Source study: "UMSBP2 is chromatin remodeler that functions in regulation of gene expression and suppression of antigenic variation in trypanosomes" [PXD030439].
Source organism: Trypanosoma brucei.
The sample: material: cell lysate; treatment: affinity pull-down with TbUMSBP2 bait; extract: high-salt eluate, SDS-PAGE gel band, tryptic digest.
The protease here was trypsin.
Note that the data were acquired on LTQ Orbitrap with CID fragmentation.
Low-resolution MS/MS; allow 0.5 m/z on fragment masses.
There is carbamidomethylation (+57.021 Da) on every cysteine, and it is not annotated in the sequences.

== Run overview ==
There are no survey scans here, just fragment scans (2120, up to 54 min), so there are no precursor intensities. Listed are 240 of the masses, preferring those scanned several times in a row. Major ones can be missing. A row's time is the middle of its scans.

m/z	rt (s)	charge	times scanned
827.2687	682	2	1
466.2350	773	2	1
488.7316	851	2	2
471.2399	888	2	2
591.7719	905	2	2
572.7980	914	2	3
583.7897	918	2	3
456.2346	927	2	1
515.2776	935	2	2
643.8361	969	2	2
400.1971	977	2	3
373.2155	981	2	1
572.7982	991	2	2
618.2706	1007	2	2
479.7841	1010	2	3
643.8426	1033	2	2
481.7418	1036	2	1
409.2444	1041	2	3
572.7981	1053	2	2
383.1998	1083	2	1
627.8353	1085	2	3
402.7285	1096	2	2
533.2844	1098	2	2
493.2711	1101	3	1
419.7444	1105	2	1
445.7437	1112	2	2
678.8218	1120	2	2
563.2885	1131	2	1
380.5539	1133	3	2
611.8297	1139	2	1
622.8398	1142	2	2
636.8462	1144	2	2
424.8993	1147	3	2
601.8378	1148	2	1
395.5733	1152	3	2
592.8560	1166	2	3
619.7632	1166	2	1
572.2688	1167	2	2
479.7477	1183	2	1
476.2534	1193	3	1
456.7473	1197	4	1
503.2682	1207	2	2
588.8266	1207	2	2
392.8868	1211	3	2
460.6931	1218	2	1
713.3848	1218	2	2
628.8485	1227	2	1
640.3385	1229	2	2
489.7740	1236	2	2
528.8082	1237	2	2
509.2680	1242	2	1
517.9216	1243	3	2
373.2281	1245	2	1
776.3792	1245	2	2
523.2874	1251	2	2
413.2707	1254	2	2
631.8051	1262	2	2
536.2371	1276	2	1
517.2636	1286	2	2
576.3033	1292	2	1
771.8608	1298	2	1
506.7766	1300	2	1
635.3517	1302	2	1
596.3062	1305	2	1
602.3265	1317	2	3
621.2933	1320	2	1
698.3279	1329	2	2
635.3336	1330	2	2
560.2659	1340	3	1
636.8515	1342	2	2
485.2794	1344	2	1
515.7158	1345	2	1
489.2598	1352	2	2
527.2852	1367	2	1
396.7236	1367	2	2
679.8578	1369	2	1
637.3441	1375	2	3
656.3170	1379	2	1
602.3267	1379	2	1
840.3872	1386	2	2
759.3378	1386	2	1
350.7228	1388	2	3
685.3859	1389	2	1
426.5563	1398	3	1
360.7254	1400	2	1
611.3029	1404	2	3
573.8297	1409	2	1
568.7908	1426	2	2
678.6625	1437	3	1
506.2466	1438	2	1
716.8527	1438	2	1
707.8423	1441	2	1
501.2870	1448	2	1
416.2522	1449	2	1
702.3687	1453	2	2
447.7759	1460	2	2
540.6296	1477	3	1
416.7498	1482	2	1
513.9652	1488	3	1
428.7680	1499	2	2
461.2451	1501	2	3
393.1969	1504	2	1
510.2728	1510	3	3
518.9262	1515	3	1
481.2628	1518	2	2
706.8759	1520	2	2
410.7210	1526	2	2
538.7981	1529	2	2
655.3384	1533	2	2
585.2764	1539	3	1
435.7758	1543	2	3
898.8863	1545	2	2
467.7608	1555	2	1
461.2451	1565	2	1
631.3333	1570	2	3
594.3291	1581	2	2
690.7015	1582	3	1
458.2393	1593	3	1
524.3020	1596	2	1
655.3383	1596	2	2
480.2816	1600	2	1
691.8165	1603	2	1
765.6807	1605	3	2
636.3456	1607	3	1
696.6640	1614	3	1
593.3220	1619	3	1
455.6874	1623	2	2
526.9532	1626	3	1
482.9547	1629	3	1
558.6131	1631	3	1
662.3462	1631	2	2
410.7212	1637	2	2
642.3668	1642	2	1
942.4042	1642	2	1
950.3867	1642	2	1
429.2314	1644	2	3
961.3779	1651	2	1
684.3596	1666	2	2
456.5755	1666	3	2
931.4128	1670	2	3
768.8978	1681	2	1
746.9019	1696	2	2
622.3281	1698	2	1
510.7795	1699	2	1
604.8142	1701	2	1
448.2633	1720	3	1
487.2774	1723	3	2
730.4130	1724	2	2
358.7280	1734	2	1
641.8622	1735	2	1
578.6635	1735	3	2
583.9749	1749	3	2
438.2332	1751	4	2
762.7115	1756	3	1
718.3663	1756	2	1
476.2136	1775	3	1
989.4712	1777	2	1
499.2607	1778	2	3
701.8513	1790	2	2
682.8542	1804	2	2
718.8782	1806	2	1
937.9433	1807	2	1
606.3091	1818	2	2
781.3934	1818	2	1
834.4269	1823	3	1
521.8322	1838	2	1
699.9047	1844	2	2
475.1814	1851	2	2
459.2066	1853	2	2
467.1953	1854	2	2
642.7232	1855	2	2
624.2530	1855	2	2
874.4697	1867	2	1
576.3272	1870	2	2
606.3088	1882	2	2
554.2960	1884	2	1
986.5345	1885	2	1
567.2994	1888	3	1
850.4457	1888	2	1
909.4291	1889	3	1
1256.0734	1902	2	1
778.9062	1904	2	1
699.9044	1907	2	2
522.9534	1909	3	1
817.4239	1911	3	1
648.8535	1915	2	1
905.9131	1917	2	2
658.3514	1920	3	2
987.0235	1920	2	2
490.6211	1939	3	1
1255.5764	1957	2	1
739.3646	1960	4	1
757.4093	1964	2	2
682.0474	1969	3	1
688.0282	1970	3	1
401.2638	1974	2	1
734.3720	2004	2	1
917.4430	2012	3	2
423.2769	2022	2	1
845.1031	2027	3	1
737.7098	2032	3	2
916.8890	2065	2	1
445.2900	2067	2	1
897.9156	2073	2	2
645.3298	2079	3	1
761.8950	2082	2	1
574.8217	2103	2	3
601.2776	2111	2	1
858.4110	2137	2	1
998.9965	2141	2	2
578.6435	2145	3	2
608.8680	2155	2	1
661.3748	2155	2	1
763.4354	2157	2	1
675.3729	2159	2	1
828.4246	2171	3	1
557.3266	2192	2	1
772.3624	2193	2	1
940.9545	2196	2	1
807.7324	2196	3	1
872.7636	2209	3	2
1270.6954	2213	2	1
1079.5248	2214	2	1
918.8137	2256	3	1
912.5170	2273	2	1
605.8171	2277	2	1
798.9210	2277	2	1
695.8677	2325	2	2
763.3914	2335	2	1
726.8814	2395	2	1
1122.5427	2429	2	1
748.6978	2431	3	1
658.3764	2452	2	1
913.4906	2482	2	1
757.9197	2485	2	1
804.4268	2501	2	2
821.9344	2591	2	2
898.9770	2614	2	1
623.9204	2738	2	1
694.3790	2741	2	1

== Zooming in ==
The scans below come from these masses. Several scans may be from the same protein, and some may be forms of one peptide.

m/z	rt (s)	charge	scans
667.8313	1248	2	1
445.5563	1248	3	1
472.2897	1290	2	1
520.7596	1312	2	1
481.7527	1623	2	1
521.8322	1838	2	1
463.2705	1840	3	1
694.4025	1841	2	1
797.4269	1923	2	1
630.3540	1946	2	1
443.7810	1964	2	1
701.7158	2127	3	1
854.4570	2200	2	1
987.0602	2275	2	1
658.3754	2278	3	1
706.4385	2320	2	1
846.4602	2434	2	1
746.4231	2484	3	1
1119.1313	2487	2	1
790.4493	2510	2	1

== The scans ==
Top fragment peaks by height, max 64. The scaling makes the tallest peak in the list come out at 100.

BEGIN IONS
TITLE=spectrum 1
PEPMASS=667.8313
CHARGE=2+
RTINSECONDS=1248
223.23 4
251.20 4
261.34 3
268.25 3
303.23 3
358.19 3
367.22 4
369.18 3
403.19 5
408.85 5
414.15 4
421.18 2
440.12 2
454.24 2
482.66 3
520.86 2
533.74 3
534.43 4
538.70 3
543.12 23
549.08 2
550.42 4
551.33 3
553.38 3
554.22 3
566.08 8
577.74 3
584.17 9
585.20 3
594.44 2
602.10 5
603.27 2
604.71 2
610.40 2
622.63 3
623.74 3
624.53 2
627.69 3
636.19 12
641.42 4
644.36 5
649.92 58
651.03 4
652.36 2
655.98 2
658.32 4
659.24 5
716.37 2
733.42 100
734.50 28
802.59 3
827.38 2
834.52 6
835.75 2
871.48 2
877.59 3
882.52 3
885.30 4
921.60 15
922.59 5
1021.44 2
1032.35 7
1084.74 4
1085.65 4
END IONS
Match: SYYSTPPVHGAR (confidence 99%)
Identified fragments:
* 303.23 = y3
* 440.12 = y4
* 636.19 = y6
* 733.42 = y7
* 834.52 = y8
* 921.60 = y9
* 543.12 = y10(2+)
* 251.20 = b2
* 414.15 = b3
* 1032.35 = b9
* 716.37 = y7-NH3
* 584.17 = b5-H2O
* 223.23 = a2
* 585.20 = b5-H2O iso1
* 734.50 = y7 iso1
* 922.59 = y9 iso1

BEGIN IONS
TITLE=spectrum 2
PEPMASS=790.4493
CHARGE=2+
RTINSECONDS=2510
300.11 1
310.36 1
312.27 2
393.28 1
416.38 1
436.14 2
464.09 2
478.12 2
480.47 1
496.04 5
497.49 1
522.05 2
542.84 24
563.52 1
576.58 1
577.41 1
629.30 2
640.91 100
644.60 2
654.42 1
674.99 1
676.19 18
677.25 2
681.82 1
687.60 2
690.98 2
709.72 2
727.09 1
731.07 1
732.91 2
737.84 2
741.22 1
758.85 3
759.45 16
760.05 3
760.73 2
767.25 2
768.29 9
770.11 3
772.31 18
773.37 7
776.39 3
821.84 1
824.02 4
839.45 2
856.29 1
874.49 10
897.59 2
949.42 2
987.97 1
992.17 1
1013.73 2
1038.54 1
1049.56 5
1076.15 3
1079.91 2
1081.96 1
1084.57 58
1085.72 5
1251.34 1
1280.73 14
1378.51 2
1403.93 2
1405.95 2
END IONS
Match: DLAPVPLDPVFGLAR (confidence 99%)
Identified fragments:
* 759.45 = y7
* 874.49 = y8
* 1084.57 = y10
* 542.84 = y10(2+)
* 1280.73 = y12
* 640.91 = y12(2+)
* 676.19 = y13(2+)
* 478.12 = b5-H2O
* 1085.72 = y10 iso1

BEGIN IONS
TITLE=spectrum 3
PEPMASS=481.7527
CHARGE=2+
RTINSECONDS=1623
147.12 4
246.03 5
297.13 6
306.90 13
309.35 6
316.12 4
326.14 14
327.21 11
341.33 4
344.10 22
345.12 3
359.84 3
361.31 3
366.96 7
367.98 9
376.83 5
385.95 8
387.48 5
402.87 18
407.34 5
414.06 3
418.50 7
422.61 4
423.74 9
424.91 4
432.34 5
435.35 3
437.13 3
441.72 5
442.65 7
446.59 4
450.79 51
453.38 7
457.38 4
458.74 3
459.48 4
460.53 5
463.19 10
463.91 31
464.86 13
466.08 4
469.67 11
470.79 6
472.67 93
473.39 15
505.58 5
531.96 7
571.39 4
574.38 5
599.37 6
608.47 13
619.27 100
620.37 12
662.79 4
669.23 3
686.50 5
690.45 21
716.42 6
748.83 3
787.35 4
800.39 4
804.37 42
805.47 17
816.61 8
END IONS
Match: GTNAPDFLK (confidence 99%)
Identified fragments:
* 147.12 = y1
* 407.34 = y3
* 619.27 = y5
* 690.45 = y6
* 804.37 = y7
* 402.87 = y7(2+)
* 344.10 = b4
* 787.35 = y7-NH3
* 326.14 = b4-H2O
* 316.12 = a4
* 472.67 = prec-H2O(2+)
* 620.37 = y5 iso1
* 805.47 = y7 iso1

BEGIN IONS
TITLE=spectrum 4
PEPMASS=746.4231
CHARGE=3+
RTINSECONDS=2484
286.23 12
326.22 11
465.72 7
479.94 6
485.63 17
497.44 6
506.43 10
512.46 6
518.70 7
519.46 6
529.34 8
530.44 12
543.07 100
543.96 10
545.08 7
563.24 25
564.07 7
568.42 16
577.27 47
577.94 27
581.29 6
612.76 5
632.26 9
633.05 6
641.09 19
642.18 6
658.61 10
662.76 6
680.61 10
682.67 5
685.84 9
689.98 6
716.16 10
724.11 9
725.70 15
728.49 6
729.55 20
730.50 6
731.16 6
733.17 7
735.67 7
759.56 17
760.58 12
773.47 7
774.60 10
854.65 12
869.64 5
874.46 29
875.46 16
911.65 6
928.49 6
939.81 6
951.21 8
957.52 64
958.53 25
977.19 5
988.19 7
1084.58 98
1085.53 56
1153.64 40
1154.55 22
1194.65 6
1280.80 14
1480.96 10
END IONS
Compared with scan 2, the neutral mass is about 657.36 Da heavier. Recurring here: scan 2's y7, y8, y10, y10(2+), y12 and y12(2+).
Match: (ac)-SRPFKDLAPVPLDPVFGLAR (confidence 98%)
Identified fragments:
* 563.24 = y5
* 759.56 = y7
* 874.46 = y8
* 1084.58 = y10
* 543.07 = y10(2+)
* 1280.80 = y12
* 641.09 = y12(2+)
* 733.17 = y14(2+)
* 854.65 = y16(2+)
* 286.23 = b2
* 530.44 = b4
* 773.47 = b6
* 957.52 = b8
* 1153.64 = b10
* 577.27 = b10(2+)
* 911.65 = b16(2+)
* 724.11 = y14-H2O(2+)
* 568.42 = b10-H2O(2+)
* 564.07 = y5 iso1
* 875.46 = y8 iso1
* 958.53 = b8 iso1
* 1085.53 = y10 iso1
* 1154.55 = b10 iso1

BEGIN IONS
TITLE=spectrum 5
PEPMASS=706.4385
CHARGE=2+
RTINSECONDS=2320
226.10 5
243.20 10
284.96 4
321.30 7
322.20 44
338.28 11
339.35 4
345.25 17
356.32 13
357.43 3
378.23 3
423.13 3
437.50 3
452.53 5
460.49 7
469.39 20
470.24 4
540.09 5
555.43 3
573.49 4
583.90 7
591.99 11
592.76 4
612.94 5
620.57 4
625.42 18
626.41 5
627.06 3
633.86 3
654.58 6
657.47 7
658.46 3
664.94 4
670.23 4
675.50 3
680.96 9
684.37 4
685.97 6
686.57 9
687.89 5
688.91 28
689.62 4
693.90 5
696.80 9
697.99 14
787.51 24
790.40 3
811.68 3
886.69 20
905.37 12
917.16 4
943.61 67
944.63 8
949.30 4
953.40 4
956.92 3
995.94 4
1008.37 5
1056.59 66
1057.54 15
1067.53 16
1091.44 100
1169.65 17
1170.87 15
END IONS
Match: NKLLGVTLLDGLR (confidence 99%)
Identified fragments:
* 345.25 = y3
* 573.49 = y5
* 686.57 = y6
* 787.51 = y7
* 886.69 = y8
* 943.61 = y9
* 1056.59 = y10
* 1169.65 = y11
* 243.20 = b2
* 356.32 = b3
* 469.39 = b4
* 625.42 = b6
* 555.43 = y5-H2O
* 226.10 = b2-NH3
* 338.28 = b3-H2O
* 357.43 = b3 iso1
* 470.24 = b4 iso1
* 626.41 = b6 iso1
* 944.63 = y9 iso1
* 1057.54 = y10 iso1

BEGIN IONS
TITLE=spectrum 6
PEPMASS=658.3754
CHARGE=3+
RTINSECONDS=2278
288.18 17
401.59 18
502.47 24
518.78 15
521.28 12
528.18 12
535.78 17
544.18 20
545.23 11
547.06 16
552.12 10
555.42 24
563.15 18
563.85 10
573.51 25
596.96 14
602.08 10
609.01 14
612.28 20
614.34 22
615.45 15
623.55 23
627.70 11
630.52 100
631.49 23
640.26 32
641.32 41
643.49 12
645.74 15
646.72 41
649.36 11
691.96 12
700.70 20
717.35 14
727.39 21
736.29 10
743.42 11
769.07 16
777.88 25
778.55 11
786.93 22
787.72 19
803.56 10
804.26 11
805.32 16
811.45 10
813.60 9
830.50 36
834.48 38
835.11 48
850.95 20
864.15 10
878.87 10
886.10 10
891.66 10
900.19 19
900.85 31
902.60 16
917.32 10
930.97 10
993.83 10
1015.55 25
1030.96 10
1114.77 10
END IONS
Match: IAASQGLSGTGSLSLGATLLR (confidence 99%)
Identified fragments:
* 288.18 = y2
* 401.59 = y3
* 502.47 = y4
* 573.51 = y5
* 630.52 = y6
* 830.50 = y8
* 930.97 = y20(2+)
* 641.32 = b7
* 786.93 = b18(2+)
* 900.19 = b20(2+)
* 813.60 = y8-NH3
* 834.48 = b19-H2O(2+)
* 623.55 = y13(2+) or b7-H2O
* 631.49 = y6 iso1

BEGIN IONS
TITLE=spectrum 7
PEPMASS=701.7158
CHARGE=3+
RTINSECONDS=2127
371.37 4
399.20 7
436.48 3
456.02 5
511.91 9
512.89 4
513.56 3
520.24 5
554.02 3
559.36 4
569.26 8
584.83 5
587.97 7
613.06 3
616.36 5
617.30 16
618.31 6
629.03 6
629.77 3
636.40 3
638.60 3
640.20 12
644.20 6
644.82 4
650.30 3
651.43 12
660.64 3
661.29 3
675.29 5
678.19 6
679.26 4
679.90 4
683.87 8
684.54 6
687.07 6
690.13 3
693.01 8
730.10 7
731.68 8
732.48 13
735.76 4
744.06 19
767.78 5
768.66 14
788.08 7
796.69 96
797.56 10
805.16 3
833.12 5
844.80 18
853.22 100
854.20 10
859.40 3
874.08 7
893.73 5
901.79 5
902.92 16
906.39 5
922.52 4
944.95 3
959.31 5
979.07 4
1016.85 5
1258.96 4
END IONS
Match: ADLVIGAYRDQNGLPYPLK (confidence 99%)
Identified fragments:
* 520.24 = y4
* 617.30 = y5
* 732.48 = y12(2+)
* 767.78 = y13(2+)
* 796.69 = y14(2+)
* 853.22 = y15(2+)
* 902.92 = y16(2+)
* 399.20 = b4
* 569.26 = b6
* 640.20 = b7
* 744.06 = b14(2+)
* 874.08 = b16(2+)
* 922.52 = b17(2+)
* 979.07 = b18(2+)
* 618.31 = y5 iso1

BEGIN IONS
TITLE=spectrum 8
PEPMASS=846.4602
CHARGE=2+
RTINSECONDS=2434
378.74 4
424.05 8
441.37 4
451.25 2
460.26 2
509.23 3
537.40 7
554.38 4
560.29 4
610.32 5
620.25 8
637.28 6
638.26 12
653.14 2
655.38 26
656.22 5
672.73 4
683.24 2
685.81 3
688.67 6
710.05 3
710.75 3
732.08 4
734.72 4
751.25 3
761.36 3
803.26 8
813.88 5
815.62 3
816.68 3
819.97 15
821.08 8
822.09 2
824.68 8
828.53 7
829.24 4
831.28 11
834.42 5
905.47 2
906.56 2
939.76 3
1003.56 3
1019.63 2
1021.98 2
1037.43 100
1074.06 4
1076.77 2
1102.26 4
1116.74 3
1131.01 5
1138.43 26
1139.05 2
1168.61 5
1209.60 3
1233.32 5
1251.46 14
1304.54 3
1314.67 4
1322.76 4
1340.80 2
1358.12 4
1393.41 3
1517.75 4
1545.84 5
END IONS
Match: ANLAALTPSTMDFLVK (confidence 90%)
Identified fragments:
* 1037.43 = y9
* 1138.43 = y10
* 1251.46 = y11
* 1322.76 = y12
* 554.38 = b6
* 655.38 = b7
* 1545.84 = b15
* 1304.54 = y12-H2O
* 424.05 = b5-NH3
* 537.40 = b6-NH3
* 637.28 = b7-H2O
* 638.26 = b7-NH3
* 1168.61 = b12-H2O
* 1517.75 = a15
* 656.22 = b7 iso1

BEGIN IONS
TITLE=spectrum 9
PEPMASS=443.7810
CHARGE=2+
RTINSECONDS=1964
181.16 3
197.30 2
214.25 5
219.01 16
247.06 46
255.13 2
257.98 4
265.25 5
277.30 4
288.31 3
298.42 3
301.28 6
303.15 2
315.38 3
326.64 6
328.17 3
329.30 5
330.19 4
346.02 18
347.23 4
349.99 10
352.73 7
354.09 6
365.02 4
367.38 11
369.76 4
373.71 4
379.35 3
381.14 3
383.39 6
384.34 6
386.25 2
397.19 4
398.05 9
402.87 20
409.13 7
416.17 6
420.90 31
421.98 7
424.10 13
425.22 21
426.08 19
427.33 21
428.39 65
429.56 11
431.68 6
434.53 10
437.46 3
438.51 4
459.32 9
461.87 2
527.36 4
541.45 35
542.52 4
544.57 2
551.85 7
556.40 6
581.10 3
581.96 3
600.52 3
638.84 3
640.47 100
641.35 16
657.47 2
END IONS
Match: VFVLPVGR (confidence 90%)
Identified fragments:
* 428.39 = y4
* 541.45 = y5
* 640.47 = y6
* 247.06 = b2
* 346.02 = b3
* 459.32 = b4
* 556.40 = b5
* 328.17 = b3-H2O
* 219.01 = a2
* 429.56 = y4 iso1
* 542.52 = y5 iso1
* 641.35 = y6 iso1

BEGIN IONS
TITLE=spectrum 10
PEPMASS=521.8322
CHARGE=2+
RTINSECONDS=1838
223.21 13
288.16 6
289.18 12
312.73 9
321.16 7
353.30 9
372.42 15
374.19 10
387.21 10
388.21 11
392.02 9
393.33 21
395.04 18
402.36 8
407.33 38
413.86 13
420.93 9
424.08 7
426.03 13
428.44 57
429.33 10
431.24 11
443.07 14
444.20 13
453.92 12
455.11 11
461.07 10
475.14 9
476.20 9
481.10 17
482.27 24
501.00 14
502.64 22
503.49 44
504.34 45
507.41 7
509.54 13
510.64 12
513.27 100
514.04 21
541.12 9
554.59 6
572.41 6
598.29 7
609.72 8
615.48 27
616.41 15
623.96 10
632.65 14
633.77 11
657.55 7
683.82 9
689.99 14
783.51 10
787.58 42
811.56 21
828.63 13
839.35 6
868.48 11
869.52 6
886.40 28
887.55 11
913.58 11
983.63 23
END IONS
Match: RVFVLPVGR (confidence 99%)
Identified fragments:
* 428.44 = y4
* 321.16 = y6(2+)
* 787.58 = y7
* 615.48 = b5
* 811.56 = b7
* 868.48 = b8
* 598.29 = b5-NH3
* 513.27 = prec-H2O(2+)
* 429.33 = y4 iso1

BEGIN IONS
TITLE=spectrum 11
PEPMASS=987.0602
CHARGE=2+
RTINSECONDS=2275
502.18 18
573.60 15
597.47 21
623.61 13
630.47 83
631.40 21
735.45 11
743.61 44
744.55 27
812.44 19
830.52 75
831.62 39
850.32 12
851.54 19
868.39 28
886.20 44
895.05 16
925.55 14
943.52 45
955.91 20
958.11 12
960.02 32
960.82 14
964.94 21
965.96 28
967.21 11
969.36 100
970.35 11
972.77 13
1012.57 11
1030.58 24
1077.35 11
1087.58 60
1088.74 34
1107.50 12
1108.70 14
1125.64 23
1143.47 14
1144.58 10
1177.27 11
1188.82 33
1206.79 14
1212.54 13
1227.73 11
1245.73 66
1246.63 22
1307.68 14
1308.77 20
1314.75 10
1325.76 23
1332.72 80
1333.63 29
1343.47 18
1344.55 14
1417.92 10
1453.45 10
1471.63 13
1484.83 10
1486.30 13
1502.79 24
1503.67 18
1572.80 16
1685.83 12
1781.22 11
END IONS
The same neutral mass as scan 6, at another charge and at about the same time. Shared peaks include scan 6's y4, y5, y6 and y8.
Match: IAASQGLSGTGSLSLGATLLR (confidence 99%)
Identified fragments:
* 502.18 = y4
* 573.60 = y5
* 630.47 = y6
* 743.61 = y7
* 830.52 = y8
* 1087.58 = y11
* 1188.82 = y12
* 1245.73 = y13
* 1332.72 = y14
* 1502.79 = y16
* 895.05 = y19(2+)
* 1143.47 = b13
* 1471.63 = b17
* 1572.80 = b18
* 1685.83 = b19
* 812.44 = y8-H2O
* 1227.73 = y13-H2O
* 1314.75 = y14-H2O
* 1484.83 = y16-H2O
* 868.39 = b10-H2O
* 1125.64 = b13-H2O
* 1212.54 = b14-H2O
* 1325.76 = b15-H2O
* 623.61 = y13(2+) or b7-H2O
* 886.20 = y19-H2O(2+) or b10
* 925.55 = b11-H2O or y9-H2O
* 943.52 = y9 or b11
* 1012.57 = b12-H2O or y10-H2O
* 1030.58 = y10 or b12
* 631.40 = y6 iso1
* 744.55 = y7 iso1
* 831.62 = y8 iso1
* 1088.74 = y11 iso1
* 1144.58 = b13 iso1
* 1246.63 = y13 iso1
* 1333.63 = y14 iso1
* 1503.67 = y16 iso1

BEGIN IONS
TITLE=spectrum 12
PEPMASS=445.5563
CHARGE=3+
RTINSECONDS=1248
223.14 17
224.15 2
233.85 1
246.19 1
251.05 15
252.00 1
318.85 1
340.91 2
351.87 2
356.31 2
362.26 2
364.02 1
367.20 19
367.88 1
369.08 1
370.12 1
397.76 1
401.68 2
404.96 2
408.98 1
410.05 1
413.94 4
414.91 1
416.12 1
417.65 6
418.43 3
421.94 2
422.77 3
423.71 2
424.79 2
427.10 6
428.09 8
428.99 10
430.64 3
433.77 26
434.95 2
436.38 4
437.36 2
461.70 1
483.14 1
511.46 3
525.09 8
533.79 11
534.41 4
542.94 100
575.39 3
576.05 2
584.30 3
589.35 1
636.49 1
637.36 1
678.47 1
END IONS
Match: SYYSTPPVHGAR (confidence 99%)
Identified fragments:
* 367.20 = y7(2+)
* 417.65 = y8(2+)
* 542.94 = y10(2+)
* 251.05 = b2
* 533.79 = y10-H2O(2+)
* 584.30 = b5-H2O
* 223.14 = a2

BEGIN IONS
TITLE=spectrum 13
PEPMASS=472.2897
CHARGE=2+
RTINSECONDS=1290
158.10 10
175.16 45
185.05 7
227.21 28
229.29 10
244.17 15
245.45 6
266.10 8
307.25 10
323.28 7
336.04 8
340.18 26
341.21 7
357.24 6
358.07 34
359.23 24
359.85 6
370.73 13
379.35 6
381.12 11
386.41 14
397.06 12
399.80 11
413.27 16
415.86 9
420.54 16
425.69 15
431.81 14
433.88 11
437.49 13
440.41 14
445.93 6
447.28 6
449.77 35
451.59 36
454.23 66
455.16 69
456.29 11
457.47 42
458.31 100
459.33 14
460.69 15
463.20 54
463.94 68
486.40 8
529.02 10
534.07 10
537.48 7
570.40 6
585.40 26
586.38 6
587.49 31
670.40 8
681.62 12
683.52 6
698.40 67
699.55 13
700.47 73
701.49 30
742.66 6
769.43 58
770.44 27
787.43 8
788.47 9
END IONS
Match: SRLEVIAR (confidence 99%)
Identified fragments:
* 175.16 = y1
* 359.23 = y3
* 458.31 = y4
* 587.49 = y5
* 700.47 = y6
* 244.17 = b2
* 357.24 = b3
* 486.40 = b4
* 585.40 = b5
* 698.40 = b6
* 769.43 = b7
* 158.10 = y1-NH3
* 570.40 = y5-NH3
* 683.52 = y6-NH3
* 227.21 = b2-NH3
* 340.18 = b3-NH3
* 670.40 = a6
* 463.20 = prec-H2O(2+)
* 459.33 = y4 iso1
* 586.38 = b5 iso1
* 699.55 = b6 iso1
* 701.49 = y6 iso1
* 770.44 = b7 iso1

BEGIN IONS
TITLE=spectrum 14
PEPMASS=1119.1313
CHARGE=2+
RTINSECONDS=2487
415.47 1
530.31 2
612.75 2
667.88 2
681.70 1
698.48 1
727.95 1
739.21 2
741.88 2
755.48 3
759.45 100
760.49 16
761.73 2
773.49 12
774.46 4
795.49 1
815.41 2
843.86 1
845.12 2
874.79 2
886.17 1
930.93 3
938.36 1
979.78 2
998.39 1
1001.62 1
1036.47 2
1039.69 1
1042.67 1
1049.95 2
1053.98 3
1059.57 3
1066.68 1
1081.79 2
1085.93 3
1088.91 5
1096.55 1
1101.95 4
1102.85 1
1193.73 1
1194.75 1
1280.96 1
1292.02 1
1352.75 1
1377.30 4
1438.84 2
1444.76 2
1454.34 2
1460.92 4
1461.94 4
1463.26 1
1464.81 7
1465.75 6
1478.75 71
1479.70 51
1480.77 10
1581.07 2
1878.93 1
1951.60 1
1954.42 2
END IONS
The same neutral mass as scan 4, at another charge and at about the same time. Shared peaks include scan 4's b4, b6 and y7.
Match: (ac)-SRPFKDLAPVPLDPVFGLAR (confidence 90%)
Identified fragments:
* 759.45 = y7
* 1464.81 = y14
* 530.31 = b4
* 773.49 = b6
* 1478.75 = b13
* 755.48 = b6-H2O
* 1460.92 = b13-H2O
* 1461.94 = b13-NH3
* 760.49 = y7 iso1
* 774.46 = b6 iso1
* 1465.75 = y14 iso1
* 1479.70 = b13 iso1

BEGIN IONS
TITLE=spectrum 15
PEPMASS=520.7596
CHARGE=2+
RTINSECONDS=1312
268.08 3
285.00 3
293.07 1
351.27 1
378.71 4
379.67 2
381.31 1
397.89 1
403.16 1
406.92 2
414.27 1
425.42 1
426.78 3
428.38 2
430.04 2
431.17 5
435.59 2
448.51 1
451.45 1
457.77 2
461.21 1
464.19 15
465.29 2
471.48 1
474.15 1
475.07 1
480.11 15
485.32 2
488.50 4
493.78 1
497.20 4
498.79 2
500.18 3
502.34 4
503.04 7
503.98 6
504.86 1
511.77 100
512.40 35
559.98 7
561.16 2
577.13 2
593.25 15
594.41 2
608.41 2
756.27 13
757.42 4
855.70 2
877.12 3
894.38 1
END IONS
Match: QGVYEGLM(ox)K (confidence 85%)
Identified fragments:
* 464.19 = y4
* 593.25 = y5
* 756.27 = y6
* 378.71 = y6(2+)
* 428.38 = y7(2+)
* 285.00 = b3
* 268.08 = b3-NH3
* 431.17 = b4-NH3
* 511.77 = prec-H2O(2+)
* 465.29 = y4 iso1
* 594.41 = y5 iso1
* 757.42 = y6 iso1

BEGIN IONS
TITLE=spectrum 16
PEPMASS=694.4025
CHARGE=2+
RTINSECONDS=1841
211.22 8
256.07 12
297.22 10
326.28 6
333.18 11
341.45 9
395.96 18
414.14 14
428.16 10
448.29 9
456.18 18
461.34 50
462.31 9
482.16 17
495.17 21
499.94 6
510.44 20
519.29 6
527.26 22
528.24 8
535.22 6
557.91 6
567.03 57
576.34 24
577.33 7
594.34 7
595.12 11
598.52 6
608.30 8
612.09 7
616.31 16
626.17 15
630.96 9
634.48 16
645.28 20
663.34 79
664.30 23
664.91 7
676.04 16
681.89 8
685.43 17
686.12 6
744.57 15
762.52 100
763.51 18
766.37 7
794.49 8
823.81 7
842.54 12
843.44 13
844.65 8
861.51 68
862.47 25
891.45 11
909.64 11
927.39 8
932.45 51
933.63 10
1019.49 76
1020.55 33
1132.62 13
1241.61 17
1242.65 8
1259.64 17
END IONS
Match: VGVISAVVSDASRK (confidence 99%)
Identified fragments:
* 461.34 = y4
* 576.34 = y5
* 663.34 = y6
* 762.52 = y7
* 861.51 = y8
* 932.45 = y9
* 1019.49 = y10
* 510.44 = y10(2+)
* 1132.62 = y11
* 567.03 = y11(2+)
* 616.31 = y12(2+)
* 256.07 = b3
* 456.18 = b5
* 527.26 = b6
* 626.17 = b7
* 927.39 = b10
* 1241.61 = b13
* 843.44 = y8-H2O
* 557.91 = y11-H2O(2+)
* 608.30 = b7-H2O
* 794.49 = b9-H2O
* 428.16 = a5
* 598.52 = a7
* 645.28 = y6-H2O or y13(2+)
* 685.43 = prec-H2O(2+)
* 462.31 = y4 iso1
* 528.24 = b6 iso1
* 577.33 = y5 iso1
* 664.30 = y6 iso1
* 763.51 = y7 iso1
* 862.47 = y8 iso1
* 933.63 = y9 iso1
* 1020.55 = y10 iso1
* 1242.65 = b13 iso1

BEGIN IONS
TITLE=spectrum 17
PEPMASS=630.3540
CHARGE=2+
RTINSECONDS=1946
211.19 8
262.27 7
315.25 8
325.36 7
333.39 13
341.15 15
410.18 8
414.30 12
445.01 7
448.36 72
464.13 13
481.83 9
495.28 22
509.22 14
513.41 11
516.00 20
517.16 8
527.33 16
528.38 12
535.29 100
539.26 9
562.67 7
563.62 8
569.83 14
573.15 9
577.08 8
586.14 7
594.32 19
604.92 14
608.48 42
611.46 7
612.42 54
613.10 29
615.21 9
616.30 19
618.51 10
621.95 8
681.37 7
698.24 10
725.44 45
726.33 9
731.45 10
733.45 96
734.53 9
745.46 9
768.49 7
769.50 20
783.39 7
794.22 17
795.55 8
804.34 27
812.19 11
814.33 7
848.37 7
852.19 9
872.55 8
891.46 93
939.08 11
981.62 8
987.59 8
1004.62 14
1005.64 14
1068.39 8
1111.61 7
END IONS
Compared with scan 16, the neutral mass is about 128.10 Da lighter. Recurring here: scan 16's b6. Shifted by that mass: that scan's y5 to 448.36 (y4 here), y6 to 535.29 (y5 here), y8 to 733.45 (y7 here), y9 to 804.34 (y8 here), y10 to 891.46 (y9 here).
Match: VGVISAVVSDASR (confidence 99%)
Identified fragments:
* 262.27 = y2
* 448.36 = y4
* 535.29 = y5
* 733.45 = y7
* 804.34 = y8
* 891.46 = y9
* 1004.62 = y10
* 527.33 = b6
* 725.44 = b8
* 315.25 = y3-H2O
* 616.30 = y6-H2O
* 987.59 = y10-NH3
* 608.48 = b7-H2O
* 795.55 = b9-NH3
* 726.33 = b8 iso1
* 734.53 = y7 iso1

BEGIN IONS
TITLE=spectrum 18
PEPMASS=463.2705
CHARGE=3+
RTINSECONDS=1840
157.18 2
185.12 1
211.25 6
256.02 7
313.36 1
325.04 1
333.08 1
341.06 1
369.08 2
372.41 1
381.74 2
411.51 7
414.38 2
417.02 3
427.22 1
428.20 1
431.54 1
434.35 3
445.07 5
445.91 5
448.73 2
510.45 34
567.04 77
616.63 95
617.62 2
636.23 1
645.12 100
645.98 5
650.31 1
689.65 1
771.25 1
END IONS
The same neutral mass as scan 16, at another charge and at about the same time. The peaks in common include that scan's b3, y10(2+), y11(2+) and y12(2+).
Match: VGVISAVVSDASRK (confidence 90%)
Identified fragments:
* 381.74 = y7(2+)
* 510.45 = y10(2+)
* 567.04 = y11(2+)
* 616.63 = y12(2+)
* 645.12 = y13(2+)
* 256.02 = b3

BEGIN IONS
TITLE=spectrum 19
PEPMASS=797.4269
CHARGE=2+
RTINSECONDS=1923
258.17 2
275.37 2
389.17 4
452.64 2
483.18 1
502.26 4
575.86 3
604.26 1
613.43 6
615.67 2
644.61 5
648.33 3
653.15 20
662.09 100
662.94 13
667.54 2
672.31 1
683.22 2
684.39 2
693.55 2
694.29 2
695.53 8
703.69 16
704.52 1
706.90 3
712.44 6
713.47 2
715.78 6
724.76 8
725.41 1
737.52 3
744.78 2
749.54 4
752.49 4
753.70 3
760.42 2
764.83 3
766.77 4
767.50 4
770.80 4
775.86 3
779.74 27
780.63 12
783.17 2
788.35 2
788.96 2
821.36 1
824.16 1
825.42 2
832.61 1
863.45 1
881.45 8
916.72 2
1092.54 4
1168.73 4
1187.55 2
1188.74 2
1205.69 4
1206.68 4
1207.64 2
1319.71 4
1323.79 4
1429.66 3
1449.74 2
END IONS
Match: LGTPGTWEHIINQK (confidence 99%)
Identified fragments:
* 389.17 = y3
* 502.26 = y4
* 752.49 = y6
* 881.45 = y7
* 1168.73 = y9
* 613.43 = y10(2+)
* 662.09 = y11(2+)
* 712.44 = y12(2+)
* 1092.54 = b10
* 1205.69 = b11
* 1319.71 = b12
* 863.45 = y7-H2O
* 575.86 = y9-H2O(2+)
* 653.15 = y11-H2O(2+)
* 703.69 = y12-H2O(2+)
* 1429.66 = b13-H2O

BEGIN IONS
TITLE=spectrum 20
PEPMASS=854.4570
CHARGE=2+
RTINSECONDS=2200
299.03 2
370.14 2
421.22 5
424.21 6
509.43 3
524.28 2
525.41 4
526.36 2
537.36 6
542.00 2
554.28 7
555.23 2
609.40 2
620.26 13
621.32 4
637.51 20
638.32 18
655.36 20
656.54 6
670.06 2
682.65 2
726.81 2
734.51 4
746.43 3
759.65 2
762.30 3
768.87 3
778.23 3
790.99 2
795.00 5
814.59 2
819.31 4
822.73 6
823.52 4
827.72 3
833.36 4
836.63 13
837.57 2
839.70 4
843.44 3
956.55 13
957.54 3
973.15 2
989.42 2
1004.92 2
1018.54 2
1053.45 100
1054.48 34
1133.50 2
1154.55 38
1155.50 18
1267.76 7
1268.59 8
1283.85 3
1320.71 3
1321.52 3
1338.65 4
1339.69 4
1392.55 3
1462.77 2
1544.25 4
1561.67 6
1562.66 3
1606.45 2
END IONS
Against scan 8, this peptide measures about 15.99 Da heavier. The peaks in common include scan 8's b6 and b7. Shifted by that mass: that scan's b15 to 1561.67, y9 to 1053.45, y10 to 1154.55, y11 to 1267.76, y12 to 1338.65.
Match: ANLAALTPSTM(ox)DFLVK (confidence 99%)
Identified fragments:
* 621.32 = y5
* 956.55 = y8
* 1053.45 = y9
* 1154.55 = y10
* 1267.76 = y11
* 1338.65 = y12
* 299.03 = b3
* 370.14 = b4
* 554.28 = b6
* 655.36 = b7
* 1462.77 = b14
* 1561.67 = b15
* 1320.71 = y12-H2O
* 424.21 = b5-NH3
* 537.36 = b6-NH3
* 637.51 = b7-H2O
* 734.51 = b8-H2O
* 555.23 = b6 iso1
* 656.54 = b7 iso1
* 957.54 = y8 iso1
* 1054.48 = y9 iso1
* 1155.50 = y10 iso1
* 1321.52 = y12-H2O iso1
* 1339.69 = y12 iso1
* 1562.66 = b15 iso1

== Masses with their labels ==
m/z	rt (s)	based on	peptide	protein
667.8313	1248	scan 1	SYYSTPPVHGAR	Aspartate aminotransferase (Q38BN3)
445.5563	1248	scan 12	SYYSTPPVHGAR	Aspartate aminotransferase (Q38BN3)
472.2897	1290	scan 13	SRLEVIAR	Aspartate aminotransferase (Q38BN3)
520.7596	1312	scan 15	QGVYEGLM(ox)K	Aspartate aminotransferase (Q38BN3)
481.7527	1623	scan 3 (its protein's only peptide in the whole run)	GTNAPDFLK	Tb08.30P3.230 (rests on one peptide)
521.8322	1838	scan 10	RVFVLPVGR	Aspartate aminotransferase (Q38BN3)
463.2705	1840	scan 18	VGVISAVVSDASRK	Aspartate aminotransferase (Q38BN3)
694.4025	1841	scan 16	VGVISAVVSDASRK	Aspartate aminotransferase (Q38BN3)
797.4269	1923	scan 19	LGTPGTWEHIINQK	Aspartate aminotransferase (Q38BN3)
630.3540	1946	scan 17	VGVISAVVSDASR	Aspartate aminotransferase (Q38BN3)
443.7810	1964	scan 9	VFVLPVGR	Aspartate aminotransferase (Q38BN3)
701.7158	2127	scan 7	ADLVIGAYRDQNGLPYPLK	Aspartate aminotransferase (Q38BN3)
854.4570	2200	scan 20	ANLAALTPSTM(ox)DFLVK	Aspartate aminotransferase (Q38BN3)
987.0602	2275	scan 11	IAASQGLSGTGSLSLGATLLR	Aspartate aminotransferase (Q38BN3)
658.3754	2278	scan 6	IAASQGLSGTGSLSLGATLLR	Aspartate aminotransferase (Q38BN3)
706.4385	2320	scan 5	NKLLGVTLLDGLR	malate dehydrogenase (Q387X2)
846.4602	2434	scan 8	ANLAALTPSTMDFLVK	Aspartate aminotransferase (Q38BN3)
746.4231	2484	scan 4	(ac)-SRPFKDLAPVPLDPVFGLAR	Aspartate aminotransferase (Q38BN3)
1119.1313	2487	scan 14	(ac)-SRPFKDLAPVPLDPVFGLAR	Aspartate aminotransferase (Q38BN3)
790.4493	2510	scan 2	DLAPVPLDPVFGLAR	Aspartate aminotransferase (Q38BN3)

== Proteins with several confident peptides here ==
- Scans 1, 2, 4, 6, 7, 8, 9, 10, 11, 12, 13, 14, 15, 16, 17, 18, 19 and 20: 13 peptides of Aspartate aminotransferase (Tb10.70.3710, Q38BN3). These scans cover residues 2-21, 31-49, 94-114, 257-270, 275-294, 325-347 and 367-391 of its 403 residues.